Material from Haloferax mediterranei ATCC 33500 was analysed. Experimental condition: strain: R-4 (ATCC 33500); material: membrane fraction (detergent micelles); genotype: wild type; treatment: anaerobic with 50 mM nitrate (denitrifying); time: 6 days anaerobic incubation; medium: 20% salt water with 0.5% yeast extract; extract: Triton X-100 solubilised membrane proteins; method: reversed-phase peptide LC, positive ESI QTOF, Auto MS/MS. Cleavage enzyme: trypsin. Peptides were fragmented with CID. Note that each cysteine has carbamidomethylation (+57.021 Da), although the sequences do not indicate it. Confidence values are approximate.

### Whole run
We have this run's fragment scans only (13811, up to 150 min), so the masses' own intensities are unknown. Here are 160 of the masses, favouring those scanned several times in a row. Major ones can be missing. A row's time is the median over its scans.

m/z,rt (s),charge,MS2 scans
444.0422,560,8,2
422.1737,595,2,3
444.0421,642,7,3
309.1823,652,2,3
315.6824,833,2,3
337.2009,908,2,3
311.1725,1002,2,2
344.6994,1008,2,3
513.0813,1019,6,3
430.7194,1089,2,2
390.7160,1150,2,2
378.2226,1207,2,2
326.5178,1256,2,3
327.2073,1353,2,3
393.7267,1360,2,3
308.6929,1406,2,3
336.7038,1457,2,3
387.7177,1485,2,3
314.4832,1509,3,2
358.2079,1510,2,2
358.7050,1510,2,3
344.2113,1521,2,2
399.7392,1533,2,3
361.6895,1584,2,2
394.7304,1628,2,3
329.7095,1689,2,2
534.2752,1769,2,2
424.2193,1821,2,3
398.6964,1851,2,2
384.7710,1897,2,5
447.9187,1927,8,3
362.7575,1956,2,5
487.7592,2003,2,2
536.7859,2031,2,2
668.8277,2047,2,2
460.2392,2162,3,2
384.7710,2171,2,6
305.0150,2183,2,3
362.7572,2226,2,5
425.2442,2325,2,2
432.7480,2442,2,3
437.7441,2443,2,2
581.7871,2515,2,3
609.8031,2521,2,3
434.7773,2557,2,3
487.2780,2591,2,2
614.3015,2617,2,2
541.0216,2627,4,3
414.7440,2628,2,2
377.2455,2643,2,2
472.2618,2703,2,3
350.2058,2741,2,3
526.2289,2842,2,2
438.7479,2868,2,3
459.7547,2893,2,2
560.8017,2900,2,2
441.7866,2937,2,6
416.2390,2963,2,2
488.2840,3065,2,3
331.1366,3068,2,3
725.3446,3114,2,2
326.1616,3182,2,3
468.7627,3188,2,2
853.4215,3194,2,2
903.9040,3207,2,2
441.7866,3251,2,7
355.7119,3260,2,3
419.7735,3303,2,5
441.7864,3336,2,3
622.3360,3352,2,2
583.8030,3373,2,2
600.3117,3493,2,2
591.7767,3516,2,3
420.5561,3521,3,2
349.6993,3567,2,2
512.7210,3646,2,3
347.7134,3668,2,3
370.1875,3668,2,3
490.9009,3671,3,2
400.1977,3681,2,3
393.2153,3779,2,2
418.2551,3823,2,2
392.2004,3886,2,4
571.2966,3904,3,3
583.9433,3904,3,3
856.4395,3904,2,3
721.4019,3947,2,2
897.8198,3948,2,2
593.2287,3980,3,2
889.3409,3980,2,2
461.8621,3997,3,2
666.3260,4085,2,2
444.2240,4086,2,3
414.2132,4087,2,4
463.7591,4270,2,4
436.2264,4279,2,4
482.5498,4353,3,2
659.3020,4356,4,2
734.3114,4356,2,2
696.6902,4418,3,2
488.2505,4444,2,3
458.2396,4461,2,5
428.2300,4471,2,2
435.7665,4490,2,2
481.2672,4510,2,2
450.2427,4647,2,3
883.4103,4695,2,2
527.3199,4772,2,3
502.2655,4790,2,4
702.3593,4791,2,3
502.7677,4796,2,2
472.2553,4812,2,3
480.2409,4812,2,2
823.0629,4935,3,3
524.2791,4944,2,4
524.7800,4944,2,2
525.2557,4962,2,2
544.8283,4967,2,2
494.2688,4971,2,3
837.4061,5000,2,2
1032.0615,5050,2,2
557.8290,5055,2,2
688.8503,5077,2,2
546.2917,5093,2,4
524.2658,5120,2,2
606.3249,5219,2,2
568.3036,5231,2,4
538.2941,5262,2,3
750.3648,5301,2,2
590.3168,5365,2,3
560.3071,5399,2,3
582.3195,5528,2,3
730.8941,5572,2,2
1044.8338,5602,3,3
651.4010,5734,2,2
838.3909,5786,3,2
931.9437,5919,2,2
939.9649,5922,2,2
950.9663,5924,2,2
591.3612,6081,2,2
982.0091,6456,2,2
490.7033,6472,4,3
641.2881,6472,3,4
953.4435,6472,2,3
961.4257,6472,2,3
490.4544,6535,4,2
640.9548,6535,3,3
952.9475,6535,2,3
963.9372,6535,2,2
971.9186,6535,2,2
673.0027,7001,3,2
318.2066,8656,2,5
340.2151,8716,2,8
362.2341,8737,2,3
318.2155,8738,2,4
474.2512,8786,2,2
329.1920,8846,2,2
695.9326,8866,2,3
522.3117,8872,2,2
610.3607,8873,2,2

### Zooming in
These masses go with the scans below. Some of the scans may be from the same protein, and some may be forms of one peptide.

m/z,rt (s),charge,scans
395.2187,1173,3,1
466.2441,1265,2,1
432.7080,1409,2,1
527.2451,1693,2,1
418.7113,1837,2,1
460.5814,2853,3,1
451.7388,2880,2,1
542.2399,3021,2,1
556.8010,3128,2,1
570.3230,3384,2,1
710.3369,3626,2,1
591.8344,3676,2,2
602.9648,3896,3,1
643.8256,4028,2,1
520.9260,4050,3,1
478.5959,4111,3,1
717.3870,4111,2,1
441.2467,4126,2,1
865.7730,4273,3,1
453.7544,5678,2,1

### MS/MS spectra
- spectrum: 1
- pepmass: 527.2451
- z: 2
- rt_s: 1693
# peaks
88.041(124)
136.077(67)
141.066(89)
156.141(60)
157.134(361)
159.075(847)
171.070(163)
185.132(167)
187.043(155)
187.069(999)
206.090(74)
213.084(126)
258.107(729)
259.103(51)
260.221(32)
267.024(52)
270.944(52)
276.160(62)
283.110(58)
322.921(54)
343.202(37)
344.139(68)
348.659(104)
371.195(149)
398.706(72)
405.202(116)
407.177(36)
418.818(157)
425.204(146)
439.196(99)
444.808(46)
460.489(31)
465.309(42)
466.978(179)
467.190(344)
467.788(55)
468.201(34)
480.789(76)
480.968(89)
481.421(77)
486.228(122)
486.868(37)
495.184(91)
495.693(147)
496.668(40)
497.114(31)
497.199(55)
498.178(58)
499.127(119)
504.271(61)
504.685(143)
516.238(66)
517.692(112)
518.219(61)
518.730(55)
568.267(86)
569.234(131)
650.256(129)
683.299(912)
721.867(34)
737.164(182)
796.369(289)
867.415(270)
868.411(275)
Best match: DAALDYETR (0.99)
Assignments: 187.069 (b2+); 683.299 (y5+); 159.075 (a2+); 258.107 (b3+); 796.369 (y6+); 868.411 (y7+ iso1); 867.415 (y7+); 371.195 (b4+); 425.204 (y7-H2O++); 486.228 (b5+); 405.202 (y3+); 568.267 (y4+); 136.077 (immonium Y); 276.160 (y2+); 518.730 (p-NH3++); 468.201 (b5-H2O+)

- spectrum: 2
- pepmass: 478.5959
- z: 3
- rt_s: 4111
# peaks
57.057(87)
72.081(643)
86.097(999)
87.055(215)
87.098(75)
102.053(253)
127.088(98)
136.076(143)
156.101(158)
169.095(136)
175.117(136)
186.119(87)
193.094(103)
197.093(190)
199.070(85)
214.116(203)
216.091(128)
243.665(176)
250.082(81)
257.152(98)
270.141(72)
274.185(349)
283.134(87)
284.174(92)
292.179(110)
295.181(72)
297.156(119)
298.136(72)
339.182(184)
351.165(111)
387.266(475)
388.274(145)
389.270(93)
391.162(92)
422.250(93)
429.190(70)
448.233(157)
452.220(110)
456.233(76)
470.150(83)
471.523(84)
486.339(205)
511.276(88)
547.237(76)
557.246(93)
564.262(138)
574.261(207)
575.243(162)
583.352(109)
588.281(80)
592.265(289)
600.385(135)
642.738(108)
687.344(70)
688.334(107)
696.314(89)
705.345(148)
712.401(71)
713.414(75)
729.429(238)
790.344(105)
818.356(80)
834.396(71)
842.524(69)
Best match: VNTGGYIENVLVR (0.99)
Assignments: 86.097 (immonium L/I); 72.081 (immonium V); 387.266 (y3+); 274.185 (y2+); 592.265 (b6+); 102.053 (immonium E); 729.429 (y6+); 87.055 (immonium N); 574.261 (b6-H2O+); 486.339 (y4+); 214.116 (b2+); 197.093 (b2-NH3+); 575.243 (b6-NH3+); 705.345 (b7+); 136.076 (immonium Y); 175.117 (y1+); 600.385 (y5+); 297.156 (b3-H2O+); 292.179 (y5-NH3++); 583.352 (y5-NH3+); 688.334 (b7-NH3+); 186.119 (a2+); 298.136 (b3-NH3+); 712.401 (y6-NH3+); 834.396 (b8+); 687.344 (b7-H2O+); 842.524 (y7+)

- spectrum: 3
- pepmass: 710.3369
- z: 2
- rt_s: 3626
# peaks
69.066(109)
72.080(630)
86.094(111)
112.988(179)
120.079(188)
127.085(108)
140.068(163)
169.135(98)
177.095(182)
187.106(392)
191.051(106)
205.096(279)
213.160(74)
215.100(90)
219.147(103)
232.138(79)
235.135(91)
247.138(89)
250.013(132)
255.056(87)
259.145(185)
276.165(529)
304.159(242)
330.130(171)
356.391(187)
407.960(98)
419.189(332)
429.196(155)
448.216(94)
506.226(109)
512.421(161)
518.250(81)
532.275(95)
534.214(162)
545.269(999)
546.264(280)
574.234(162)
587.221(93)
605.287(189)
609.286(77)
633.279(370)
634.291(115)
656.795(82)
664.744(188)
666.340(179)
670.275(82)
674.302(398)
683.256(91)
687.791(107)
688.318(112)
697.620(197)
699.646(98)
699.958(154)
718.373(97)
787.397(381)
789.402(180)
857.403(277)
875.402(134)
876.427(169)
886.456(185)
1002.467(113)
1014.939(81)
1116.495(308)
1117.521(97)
Best match: GFVDDVIEPGDTR (0.99)
Assignments: 545.269 (y5+); 72.080 (immonium V); 276.165 (y2+); 674.302 (y6+); 187.106 (internal-VD-CO); 787.397 (y7+); 633.279 (b6+); 419.189 (b4+); 1116.495 (y10+); 205.096 (b2+); 857.403 (b8-H2O+); 304.159 (b3+); 605.287 (a6+); 120.079 (immonium F); 259.145 (y2-NH3+); 886.456 (y8+); 534.214 (b5+); 429.196 (internal-VDDV); 875.402 (b8+); 86.094 (immonium L/I); 448.216 (y4+); 215.100 (internal-VD); 213.160 (internal-VI)

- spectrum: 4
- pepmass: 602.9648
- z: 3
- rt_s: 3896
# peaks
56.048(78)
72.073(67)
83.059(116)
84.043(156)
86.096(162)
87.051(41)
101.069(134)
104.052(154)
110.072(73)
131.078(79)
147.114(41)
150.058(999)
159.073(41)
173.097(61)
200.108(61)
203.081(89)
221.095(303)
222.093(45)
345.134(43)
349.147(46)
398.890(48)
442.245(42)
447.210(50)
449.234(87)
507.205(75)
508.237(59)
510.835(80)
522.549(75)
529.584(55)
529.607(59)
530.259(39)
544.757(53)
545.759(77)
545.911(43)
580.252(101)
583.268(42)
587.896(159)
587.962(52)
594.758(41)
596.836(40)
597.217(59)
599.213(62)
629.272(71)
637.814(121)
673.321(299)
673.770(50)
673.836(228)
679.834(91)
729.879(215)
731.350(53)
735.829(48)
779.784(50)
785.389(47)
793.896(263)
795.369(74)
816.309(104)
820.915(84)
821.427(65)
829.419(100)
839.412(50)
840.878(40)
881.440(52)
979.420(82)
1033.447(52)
Best match: unidentified

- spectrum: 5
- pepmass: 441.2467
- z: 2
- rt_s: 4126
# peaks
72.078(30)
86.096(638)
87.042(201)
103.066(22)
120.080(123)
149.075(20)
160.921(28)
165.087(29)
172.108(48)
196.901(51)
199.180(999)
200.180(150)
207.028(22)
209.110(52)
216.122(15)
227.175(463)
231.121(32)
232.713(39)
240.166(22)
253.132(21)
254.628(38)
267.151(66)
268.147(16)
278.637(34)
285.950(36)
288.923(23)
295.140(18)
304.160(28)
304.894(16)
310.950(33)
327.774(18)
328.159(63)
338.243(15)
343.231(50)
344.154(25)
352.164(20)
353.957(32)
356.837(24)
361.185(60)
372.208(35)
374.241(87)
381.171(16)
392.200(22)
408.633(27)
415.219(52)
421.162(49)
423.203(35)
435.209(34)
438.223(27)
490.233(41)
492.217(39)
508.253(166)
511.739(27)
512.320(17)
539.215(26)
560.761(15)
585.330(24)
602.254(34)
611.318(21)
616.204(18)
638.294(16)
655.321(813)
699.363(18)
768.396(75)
Best match: LIFFGER (0.98)
Assignments: 199.180 (a2+); 655.321 (y5+); 86.096 (immonium L/I); 227.175 (b2+); 508.253 (y4+); 200.180 (a2+ iso1); 120.080 (immonium F); 374.241 (b3+); 768.396 (y6+); 328.159 (y5++); 361.185 (y3+); 490.233 (y4-H2O+); 254.628 (y4++); 304.160 (y2+); 344.154 (y3-NH3+); 352.164 (internal-FFG); 295.140 (internal-FF); 638.294 (y5-NH3+)

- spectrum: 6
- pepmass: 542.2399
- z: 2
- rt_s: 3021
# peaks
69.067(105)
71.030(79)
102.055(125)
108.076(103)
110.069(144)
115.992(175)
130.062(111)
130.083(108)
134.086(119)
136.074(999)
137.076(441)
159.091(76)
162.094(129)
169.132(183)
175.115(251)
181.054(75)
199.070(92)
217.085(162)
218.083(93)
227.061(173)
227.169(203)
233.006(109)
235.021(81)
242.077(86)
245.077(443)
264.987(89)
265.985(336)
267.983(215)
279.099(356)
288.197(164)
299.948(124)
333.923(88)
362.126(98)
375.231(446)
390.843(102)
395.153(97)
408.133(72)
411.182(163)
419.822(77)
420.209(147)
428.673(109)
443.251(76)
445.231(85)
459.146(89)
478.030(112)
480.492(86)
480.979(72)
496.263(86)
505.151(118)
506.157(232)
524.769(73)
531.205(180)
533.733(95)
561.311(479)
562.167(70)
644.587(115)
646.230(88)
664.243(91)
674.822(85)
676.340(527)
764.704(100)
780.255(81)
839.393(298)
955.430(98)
Best match: EDYDWSIR (0.95)
Assignments: 136.074 (immonium Y); 676.340 (y5+); 561.311 (y4+); 375.231 (y3+); 245.077 (b2+); 839.393 (y6+); 175.115 (y1+); 227.061 (b2-H2O+); 288.197 (y2+); 217.085 (a2+); 420.209 (y6++); 102.055 (a1+); 505.151 (b4-H2O+); 533.733 (p-NH3++); 159.091 (immonium W); 408.133 (b3+)

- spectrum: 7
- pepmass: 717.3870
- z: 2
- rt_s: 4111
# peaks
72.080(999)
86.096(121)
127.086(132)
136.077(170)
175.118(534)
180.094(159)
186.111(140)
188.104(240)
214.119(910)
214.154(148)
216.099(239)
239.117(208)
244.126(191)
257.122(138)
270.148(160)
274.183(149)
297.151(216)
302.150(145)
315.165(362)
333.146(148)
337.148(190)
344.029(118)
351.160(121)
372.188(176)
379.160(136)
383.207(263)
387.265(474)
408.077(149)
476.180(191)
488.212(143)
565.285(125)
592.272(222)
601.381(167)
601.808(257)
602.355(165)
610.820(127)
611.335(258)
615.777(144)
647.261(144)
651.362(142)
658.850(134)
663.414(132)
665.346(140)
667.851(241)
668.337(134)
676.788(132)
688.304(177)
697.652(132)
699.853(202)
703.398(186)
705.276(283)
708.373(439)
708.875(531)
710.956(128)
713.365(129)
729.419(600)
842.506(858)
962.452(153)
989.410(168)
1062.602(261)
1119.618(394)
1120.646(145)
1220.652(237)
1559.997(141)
The same neutral mass as scan 2, at another charge and at about the same time. The peaks in common include that scan's b2+, b6+, y1+, y2+, y3+, y6+ and y7+.
Best match: VNTGGYIENVLVR (0.99)
Assignments: 72.080 (immonium V); 214.119 (b2+); 842.506 (y7+); 729.419 (y6+); 175.118 (y1+); 708.875 (p-NH3++); 387.265 (y3+); 708.373 (p-H2O++); 1119.618 (y10+); 315.165 (b3+); 1062.602 (y9+); 667.851 (y12++); 188.104 (internal-NT-CO); 216.099 (internal-NT); 1220.652 (y11+); 592.272 (b6+); 297.151 (b3-H2O+); 372.188 (b4+); 136.077 (immonium Y); 274.183 (y2+); 379.160 (internal-TGGY); 658.850 (y12-H2O++); 86.096 (immonium L/I)

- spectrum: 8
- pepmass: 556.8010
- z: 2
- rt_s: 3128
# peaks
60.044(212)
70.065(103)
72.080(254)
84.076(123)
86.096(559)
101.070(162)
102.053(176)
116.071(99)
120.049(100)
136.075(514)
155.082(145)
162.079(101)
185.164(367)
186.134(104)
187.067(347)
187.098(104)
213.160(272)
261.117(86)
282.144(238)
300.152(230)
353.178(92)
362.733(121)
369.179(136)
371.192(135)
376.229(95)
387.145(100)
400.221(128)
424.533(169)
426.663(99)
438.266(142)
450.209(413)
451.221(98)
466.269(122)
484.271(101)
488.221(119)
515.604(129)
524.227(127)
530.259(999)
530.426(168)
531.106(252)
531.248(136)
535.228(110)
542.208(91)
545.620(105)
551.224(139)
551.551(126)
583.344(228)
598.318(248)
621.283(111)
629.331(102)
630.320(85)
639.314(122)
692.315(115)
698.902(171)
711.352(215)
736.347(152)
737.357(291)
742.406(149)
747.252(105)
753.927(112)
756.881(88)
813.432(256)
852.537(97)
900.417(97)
Best match: EGIALVPEER (0.90)
Assignments: 530.259 (y4+); 86.096 (immonium L/I); 813.432 (y7+); 72.080 (immonium V); 282.144 (b3-H2O+); 300.152 (b3+); 583.344 (b6+); 742.406 (y6+); 371.192 (b4+); 466.269 (b5-H2O+); 70.065 (immonium P); 629.331 (y5+); 484.271 (b5+); 353.178 (b4-H2O+)

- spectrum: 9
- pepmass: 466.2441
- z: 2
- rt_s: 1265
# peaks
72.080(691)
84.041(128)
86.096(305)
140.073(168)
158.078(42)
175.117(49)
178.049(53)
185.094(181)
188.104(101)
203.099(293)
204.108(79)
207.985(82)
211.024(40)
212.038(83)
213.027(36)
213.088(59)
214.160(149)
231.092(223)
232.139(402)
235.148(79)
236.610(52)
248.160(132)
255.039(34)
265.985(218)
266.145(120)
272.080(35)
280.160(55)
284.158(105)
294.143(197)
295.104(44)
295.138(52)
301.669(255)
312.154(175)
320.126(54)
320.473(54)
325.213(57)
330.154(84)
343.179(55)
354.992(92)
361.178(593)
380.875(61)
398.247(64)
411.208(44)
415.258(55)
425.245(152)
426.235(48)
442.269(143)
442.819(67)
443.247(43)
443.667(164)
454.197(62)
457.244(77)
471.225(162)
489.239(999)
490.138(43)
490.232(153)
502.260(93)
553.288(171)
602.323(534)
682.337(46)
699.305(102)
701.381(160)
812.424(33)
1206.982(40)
Best match: ETVLQEGR (0.99)
Assignments: 489.239 (y4+); 72.080 (immonium V); 361.178 (y3+); 602.323 (y5+); 232.139 (y2+); 86.096 (immonium L/I); 203.099 (a2+); 301.669 (y5++); 231.092 (b2+); 312.154 (b3-H2O+); 553.288 (b5-H2O+); 471.225 (y4-H2O+); 701.381 (y6+); 425.245 (b4-H2O+); 457.244 (p-H2O++); 213.088 (b2-H2O+); 236.610 (y4-NH3++); 175.117 (y1+); 682.337 (b6-H2O+); 443.247 (b4+)

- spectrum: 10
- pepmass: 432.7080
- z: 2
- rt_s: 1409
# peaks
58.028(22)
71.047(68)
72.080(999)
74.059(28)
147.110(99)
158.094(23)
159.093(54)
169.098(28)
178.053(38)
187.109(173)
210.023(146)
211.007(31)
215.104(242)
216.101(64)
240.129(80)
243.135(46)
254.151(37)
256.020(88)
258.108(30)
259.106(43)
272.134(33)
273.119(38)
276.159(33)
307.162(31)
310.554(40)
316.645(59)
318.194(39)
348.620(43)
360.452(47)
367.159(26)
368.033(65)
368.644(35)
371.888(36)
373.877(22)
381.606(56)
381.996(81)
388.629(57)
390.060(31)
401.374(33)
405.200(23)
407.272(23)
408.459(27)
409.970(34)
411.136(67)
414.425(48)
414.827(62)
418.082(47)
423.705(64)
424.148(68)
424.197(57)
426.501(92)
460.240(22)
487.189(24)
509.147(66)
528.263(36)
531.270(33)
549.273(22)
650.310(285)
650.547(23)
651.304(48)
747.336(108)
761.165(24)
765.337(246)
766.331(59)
Best match: VDTSWEK (0.95)
Assignments: 72.080 (immonium V); 650.310 (y5+); 765.337 (y6+); 215.104 (b2+); 187.109 (a2+); 747.336 (y6-H2O+); 423.705 (p-H2O++); 424.197 (p-NH3++); 159.093 (immonium W); 276.159 (y2+); 549.273 (y4+)

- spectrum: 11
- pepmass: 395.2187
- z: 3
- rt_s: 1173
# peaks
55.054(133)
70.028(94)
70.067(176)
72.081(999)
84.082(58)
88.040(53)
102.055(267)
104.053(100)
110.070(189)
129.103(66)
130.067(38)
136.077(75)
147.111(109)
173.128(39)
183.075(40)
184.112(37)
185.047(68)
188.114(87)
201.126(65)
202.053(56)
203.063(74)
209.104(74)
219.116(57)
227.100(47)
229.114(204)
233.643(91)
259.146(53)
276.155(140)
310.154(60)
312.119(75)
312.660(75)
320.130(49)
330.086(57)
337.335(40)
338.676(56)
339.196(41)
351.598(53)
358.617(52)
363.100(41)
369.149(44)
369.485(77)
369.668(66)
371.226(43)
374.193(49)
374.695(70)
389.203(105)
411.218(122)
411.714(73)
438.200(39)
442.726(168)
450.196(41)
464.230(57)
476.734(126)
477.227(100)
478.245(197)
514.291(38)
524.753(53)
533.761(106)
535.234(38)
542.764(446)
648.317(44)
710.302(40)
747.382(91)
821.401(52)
Best match: no reliable match

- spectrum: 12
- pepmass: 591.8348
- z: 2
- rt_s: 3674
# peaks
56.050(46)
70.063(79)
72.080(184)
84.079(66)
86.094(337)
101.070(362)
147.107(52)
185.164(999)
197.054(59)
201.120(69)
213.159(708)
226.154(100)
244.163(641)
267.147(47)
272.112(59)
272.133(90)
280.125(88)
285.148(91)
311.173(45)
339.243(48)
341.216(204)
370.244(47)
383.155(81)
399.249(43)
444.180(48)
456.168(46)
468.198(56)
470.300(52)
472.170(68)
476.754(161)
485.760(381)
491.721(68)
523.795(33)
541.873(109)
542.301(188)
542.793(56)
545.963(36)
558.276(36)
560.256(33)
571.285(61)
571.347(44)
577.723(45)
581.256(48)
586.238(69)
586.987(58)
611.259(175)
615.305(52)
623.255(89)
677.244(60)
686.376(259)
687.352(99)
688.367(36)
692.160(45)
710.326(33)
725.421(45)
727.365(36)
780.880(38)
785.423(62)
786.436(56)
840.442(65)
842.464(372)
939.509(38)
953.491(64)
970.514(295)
Best match: VLQGVDLDVPK (0.90)
Assignments: 185.164 (a2+); 213.159 (b2+); 244.163 (y2+); 485.760 (y9++); 842.464 (y8+); 101.070 (immonium Q); 86.094 (immonium L/I); 970.514 (y9+); 686.376 (y6+); 341.216 (b3+); 542.301 (y10++); 72.080 (immonium V); 476.754 (y9-H2O++); 226.154 (y2-H2O+); 70.063 (immonium P); 840.442 (b8+); 953.491 (y9-NH3+); 785.423 (y7+); 725.421 (b7+); 571.347 (y5+); 939.509 (b9+)

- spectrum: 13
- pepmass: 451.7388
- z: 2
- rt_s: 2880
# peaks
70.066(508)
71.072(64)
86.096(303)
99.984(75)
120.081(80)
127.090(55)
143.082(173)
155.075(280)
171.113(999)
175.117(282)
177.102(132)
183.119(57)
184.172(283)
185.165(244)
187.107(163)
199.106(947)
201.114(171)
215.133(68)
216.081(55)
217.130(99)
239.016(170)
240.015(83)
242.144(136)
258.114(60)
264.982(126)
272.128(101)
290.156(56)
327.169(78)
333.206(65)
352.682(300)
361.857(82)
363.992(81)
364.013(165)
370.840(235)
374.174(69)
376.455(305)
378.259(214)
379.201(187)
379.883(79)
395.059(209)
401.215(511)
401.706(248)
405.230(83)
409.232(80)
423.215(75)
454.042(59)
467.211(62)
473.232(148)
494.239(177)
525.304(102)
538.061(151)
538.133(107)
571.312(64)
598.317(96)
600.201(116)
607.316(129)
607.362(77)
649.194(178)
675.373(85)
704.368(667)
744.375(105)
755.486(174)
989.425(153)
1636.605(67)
Best match: TPPLDFGR (0.98)
Assignments: 171.113 (a2+); 199.106 (b2+); 704.368 (y6+); 401.215 (y7++); 70.066 (immonium P); 86.096 (immonium L/I); 175.117 (y1+); 494.239 (y4+); 607.316 (y5+); 120.081 (immonium F)

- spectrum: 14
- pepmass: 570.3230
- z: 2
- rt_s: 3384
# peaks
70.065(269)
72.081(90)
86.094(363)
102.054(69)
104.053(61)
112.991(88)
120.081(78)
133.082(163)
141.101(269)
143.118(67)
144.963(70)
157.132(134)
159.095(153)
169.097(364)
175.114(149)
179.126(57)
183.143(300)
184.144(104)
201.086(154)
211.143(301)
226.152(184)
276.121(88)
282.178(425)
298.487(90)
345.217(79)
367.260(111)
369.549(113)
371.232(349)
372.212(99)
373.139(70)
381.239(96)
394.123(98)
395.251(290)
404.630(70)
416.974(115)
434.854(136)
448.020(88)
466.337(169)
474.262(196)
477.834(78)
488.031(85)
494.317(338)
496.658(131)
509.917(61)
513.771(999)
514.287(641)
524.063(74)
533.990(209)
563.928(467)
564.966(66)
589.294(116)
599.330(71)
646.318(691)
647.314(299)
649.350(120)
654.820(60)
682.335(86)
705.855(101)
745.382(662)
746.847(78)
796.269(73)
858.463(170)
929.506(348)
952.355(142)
Best match: LPALVGDEVAR (0.99)
Assignments: 646.318 (y6+); 745.382 (y7+); 282.178 (b3+); 86.094 (immonium L/I); 929.506 (y9+); 211.143 (b2+); 70.065 (immonium P); 474.262 (y4+); 858.463 (y8+); 589.294 (y5+); 72.081 (immonium V); 102.054 (immonium E)

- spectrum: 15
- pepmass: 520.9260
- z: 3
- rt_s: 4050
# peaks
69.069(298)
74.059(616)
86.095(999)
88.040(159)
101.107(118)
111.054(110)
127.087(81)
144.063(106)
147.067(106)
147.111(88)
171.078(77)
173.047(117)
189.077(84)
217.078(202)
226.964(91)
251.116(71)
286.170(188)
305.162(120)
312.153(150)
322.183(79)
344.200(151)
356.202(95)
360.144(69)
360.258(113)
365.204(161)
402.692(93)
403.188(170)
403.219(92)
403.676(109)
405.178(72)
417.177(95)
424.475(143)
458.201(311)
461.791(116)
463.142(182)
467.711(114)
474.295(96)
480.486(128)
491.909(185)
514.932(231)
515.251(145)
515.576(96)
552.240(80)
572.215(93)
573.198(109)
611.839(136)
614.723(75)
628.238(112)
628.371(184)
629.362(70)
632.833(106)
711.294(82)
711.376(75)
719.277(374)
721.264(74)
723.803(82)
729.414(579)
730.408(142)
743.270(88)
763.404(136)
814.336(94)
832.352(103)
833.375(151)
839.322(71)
Best match: DTSHMFITGPDVIK (0.98)
Assignments: 86.095 (immonium L/I); 74.059 (y1++); 729.414 (y7+); 719.277 (b6+); 458.201 (b8-H2O++); 514.932 (p-H2O+++); 217.078 (b2+); 286.170 (y5++); 628.371 (y6+); 365.204 (y7++); 88.040 (a1+); 312.153 (internal-PDV); 515.251 (p-NH3+++); 101.107 (immonium K); 832.352 (b7+); 474.295 (y4+); 356.202 (y7-H2O++); 814.336 (b7-H2O+); 572.215 (b5+); 147.111 (y1+); 360.144 (b6++)

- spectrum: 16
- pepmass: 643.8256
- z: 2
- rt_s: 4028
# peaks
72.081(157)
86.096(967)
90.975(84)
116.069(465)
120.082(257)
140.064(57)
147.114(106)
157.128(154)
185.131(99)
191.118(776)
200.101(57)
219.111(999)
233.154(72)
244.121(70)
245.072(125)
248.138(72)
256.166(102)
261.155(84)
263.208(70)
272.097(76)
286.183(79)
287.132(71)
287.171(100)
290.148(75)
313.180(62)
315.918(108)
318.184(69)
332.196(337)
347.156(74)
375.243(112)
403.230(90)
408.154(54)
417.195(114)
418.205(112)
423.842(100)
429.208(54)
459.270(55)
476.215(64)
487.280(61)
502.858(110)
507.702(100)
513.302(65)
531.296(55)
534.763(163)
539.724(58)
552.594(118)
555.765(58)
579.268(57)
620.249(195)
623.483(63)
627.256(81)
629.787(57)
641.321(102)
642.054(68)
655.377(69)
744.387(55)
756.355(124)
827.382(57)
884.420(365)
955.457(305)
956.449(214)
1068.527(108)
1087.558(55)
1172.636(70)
Best match: AFIAGADISYMK (0.99)
Assignments: 219.111 (b2+); 86.096 (immonium L/I); 191.118 (a2+); 884.420 (y8+); 332.196 (b3+); 955.457 (y9+); 120.082 (immonium F); 534.763 (y10++); 756.355 (y6+); 1068.527 (y10+); 147.114 (y1+); 641.321 (y5+); 403.230 (b4+); 261.155 (internal-FI); 200.101 (internal-AGA); 827.382 (y7+); 531.296 (b6+)

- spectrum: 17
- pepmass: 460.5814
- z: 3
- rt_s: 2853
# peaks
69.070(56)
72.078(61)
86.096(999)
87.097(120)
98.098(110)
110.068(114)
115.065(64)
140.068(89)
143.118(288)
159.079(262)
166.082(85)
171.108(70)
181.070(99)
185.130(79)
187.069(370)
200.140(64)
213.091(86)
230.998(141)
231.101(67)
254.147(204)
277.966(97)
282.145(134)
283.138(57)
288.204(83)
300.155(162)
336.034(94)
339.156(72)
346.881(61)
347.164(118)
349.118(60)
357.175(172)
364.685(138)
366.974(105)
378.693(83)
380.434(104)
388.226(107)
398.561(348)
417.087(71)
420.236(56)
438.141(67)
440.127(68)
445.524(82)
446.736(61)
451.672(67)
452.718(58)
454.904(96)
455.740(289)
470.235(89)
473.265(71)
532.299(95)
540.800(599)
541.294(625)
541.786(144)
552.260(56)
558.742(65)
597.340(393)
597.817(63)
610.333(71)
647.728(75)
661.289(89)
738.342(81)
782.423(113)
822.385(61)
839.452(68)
Best match: DAIGIAGTAHNALR (0.99)
Assignments: 86.096 (immonium L/I); 541.294 (b6+); 540.800 (y11++); 597.340 (y12++); 187.069 (b2+); 398.561 (y12+++); 455.740 (y9++); 159.079 (a2+); 357.175 (b4+); 300.155 (b3+); 282.145 (b3-H2O+); 782.423 (y7+); 454.904 (p-NH3+++); 288.204 (y2+); 185.130 (internal-AI); 610.333 (y5+); 839.452 (y8+); 446.736 (y9-H2O++)

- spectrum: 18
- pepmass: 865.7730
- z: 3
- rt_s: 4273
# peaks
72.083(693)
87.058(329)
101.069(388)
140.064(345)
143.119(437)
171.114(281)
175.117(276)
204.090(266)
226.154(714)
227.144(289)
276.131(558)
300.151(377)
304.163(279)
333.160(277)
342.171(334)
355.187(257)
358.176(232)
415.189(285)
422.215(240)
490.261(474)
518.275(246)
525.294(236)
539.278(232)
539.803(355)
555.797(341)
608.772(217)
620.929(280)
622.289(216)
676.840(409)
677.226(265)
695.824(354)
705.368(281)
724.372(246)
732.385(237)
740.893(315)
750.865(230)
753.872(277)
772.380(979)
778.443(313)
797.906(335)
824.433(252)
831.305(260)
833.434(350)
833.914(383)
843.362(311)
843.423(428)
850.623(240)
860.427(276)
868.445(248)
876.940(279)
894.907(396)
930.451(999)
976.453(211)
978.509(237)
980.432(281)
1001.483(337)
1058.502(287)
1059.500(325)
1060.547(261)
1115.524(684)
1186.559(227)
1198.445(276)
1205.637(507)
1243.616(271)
Best match: GLEPKPEINVQFGAGGASAPEELER (0.99)
Assignments: 930.451 (y8+); 772.380 (y6+); 226.154 (internal-PK); 72.083 (immonium V); 1115.524 (y11+); 276.131 (internal-QF); 1205.637 (b11+); 143.119 (a2+); 843.423 (y7+); 101.069 (immonium Q); 300.151 (b3+); 695.824 (y14++); 833.434 (b17++); 1001.483 (y9+); 797.906 (b16++); 1059.500 (y10+ iso1); 740.893 (b14++); 1058.502 (y10+); 705.368 (b13++); 171.114 (b2+); 304.163 (y2+); 876.940 (b18++); 175.117 (y1+); 1243.616 (y13+); 1060.547 (b10-NH3+); 824.433 (b17-H2O++); 868.445 (b18-NH3++); 422.215 (y7++); 732.385 (b14-NH3++); 978.509 (b9+); 525.294 (b5+); 750.865 (y15-H2O++); 1186.559 (y12+); 622.289 (y13++)

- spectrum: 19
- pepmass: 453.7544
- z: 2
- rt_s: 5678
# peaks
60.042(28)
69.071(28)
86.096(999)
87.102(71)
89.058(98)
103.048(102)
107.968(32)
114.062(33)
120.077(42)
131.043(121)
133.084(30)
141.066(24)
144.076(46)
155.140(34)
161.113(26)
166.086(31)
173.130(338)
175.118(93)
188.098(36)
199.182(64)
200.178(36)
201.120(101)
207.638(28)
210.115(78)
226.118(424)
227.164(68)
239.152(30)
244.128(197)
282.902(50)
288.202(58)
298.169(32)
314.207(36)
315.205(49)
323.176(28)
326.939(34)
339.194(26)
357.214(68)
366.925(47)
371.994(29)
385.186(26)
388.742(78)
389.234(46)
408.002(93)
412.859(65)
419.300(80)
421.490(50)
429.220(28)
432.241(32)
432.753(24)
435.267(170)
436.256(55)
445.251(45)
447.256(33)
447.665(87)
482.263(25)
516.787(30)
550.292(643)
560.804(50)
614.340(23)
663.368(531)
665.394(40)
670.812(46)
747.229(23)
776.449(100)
Best match: (carb)-SLIDFIR (0.90)
Assignments: 86.096 (immonium L/I); 550.292 (y4+); 226.118 (b2-H2O+); 244.128 (b2+); 435.267 (y3+); 131.043 (b1+); 103.048 (a1+); 175.118 (y1+); 388.742 (y6++); 357.214 (b3+); 288.202 (y2+); 445.251 (p-NH3++)

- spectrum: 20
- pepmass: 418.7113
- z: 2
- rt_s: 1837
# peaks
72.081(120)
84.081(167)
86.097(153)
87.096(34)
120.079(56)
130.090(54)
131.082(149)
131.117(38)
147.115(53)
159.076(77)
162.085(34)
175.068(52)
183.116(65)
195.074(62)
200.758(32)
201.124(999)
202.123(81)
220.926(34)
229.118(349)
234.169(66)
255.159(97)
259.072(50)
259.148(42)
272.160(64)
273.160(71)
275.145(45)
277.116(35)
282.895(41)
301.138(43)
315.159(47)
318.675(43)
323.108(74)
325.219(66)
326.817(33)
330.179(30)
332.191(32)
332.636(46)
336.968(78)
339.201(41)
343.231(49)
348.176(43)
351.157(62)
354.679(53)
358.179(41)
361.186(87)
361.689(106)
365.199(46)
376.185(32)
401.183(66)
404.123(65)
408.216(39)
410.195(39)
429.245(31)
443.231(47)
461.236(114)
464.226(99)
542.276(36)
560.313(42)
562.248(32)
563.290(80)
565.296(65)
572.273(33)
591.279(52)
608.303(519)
Best match: DLFEGQK (0.98)
Assignments: 201.124 (a2+); 608.303 (y5+); 229.118 (b2+); 84.081 (immonium K-NH3); 86.097 (immonium L/I); 461.236 (y4+); 120.079 (immonium F); 147.115 (y1+); 591.279 (y5-NH3+); 443.231 (y4-H2O+); 358.179 (b3-H2O+); 410.195 (p-NH3++); 277.116 (internal-FE); 376.185 (b3+); 332.191 (y3+); 562.248 (b5+)

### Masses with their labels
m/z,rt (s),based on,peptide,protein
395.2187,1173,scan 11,unassigned,-
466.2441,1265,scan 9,ETVLQEGR,prpD
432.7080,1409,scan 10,VDTSWEK,Uncharacterized protein (I3R303)
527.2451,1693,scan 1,DAALDYETR,paaG
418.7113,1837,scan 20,DLFEGQK,prpD
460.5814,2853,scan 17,DAIGIAGTAHNALR,prpD
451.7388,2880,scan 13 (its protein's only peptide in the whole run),TPPLDFGR,YIP1 family protein (I3R294) (rests on one peptide)
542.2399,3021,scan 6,EDYDWSIR,Uncharacterized protein (I3R303)
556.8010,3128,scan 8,EGIALVPEER,livF-9
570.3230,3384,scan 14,LPALVGDEVAR,paaG
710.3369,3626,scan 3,GFVDDVIEPGDTR,pccB
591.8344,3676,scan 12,VLQGVDLDVPK,livF-9
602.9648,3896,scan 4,unassigned,-
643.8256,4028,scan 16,AFIAGADISYMK,paaG
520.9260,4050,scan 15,DTSHMFITGPDVIK,pccB
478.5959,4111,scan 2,VNTGGYIENVLVR,Phosphosulfolactate synthase (I3R9U1)
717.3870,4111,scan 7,VNTGGYIENVLVR,Phosphosulfolactate synthase (I3R9U1)
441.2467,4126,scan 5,LIFFGER,paaG
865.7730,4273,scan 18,GLEPKPEINVQFGAGGASAPEELER,Phosphosulfolactate synthase (I3R9U1)
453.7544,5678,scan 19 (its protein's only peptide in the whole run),(carb)-SLIDFIR,Uncharacterized protein (I3R5Y7) (rests on one peptide)

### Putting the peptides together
- Scans 1, 5, 14 and 16: 4 peptides of Enoyl-CoA hydratase (paaG, I3R4L1). These scans cover residues 60-71, 148-158, 160-166 and 222-230 of its 257 residues.
- Scans 2, 7 and 18: 2 peptides of Phosphosulfolactate synthase (HFX_5167, I3R9U1). These scans cover residues 84-96 and 141-165 of its 275 residues.
- Scans 3 and 15: 2 peptides of Propionyl-CoA carboxylase, carboxyltransferase subunit (pccB, I3R7F1). These scans cover residues 188-201 and 477-489 of its 516 residues.
- Scans 6 and 10: 2 peptides of Uncharacterized protein (HFX_0892, I3R303). These scans cover residues 177-184 and 199-205 of its 279 residues.
- Scans 8 and 12: 2 peptides of ABC transporter ATP-binding protein (livF-9, I3RB81). These scans cover residues 21-31 and 81-90 of its 242 residues.
- Scans 9, 17 and 20: 3 peptides of 2-methylcitrate dehydratase (prpD, I3R9U2). These scans cover residues 52-59, 175-188 and 226-232 of its 449 residues.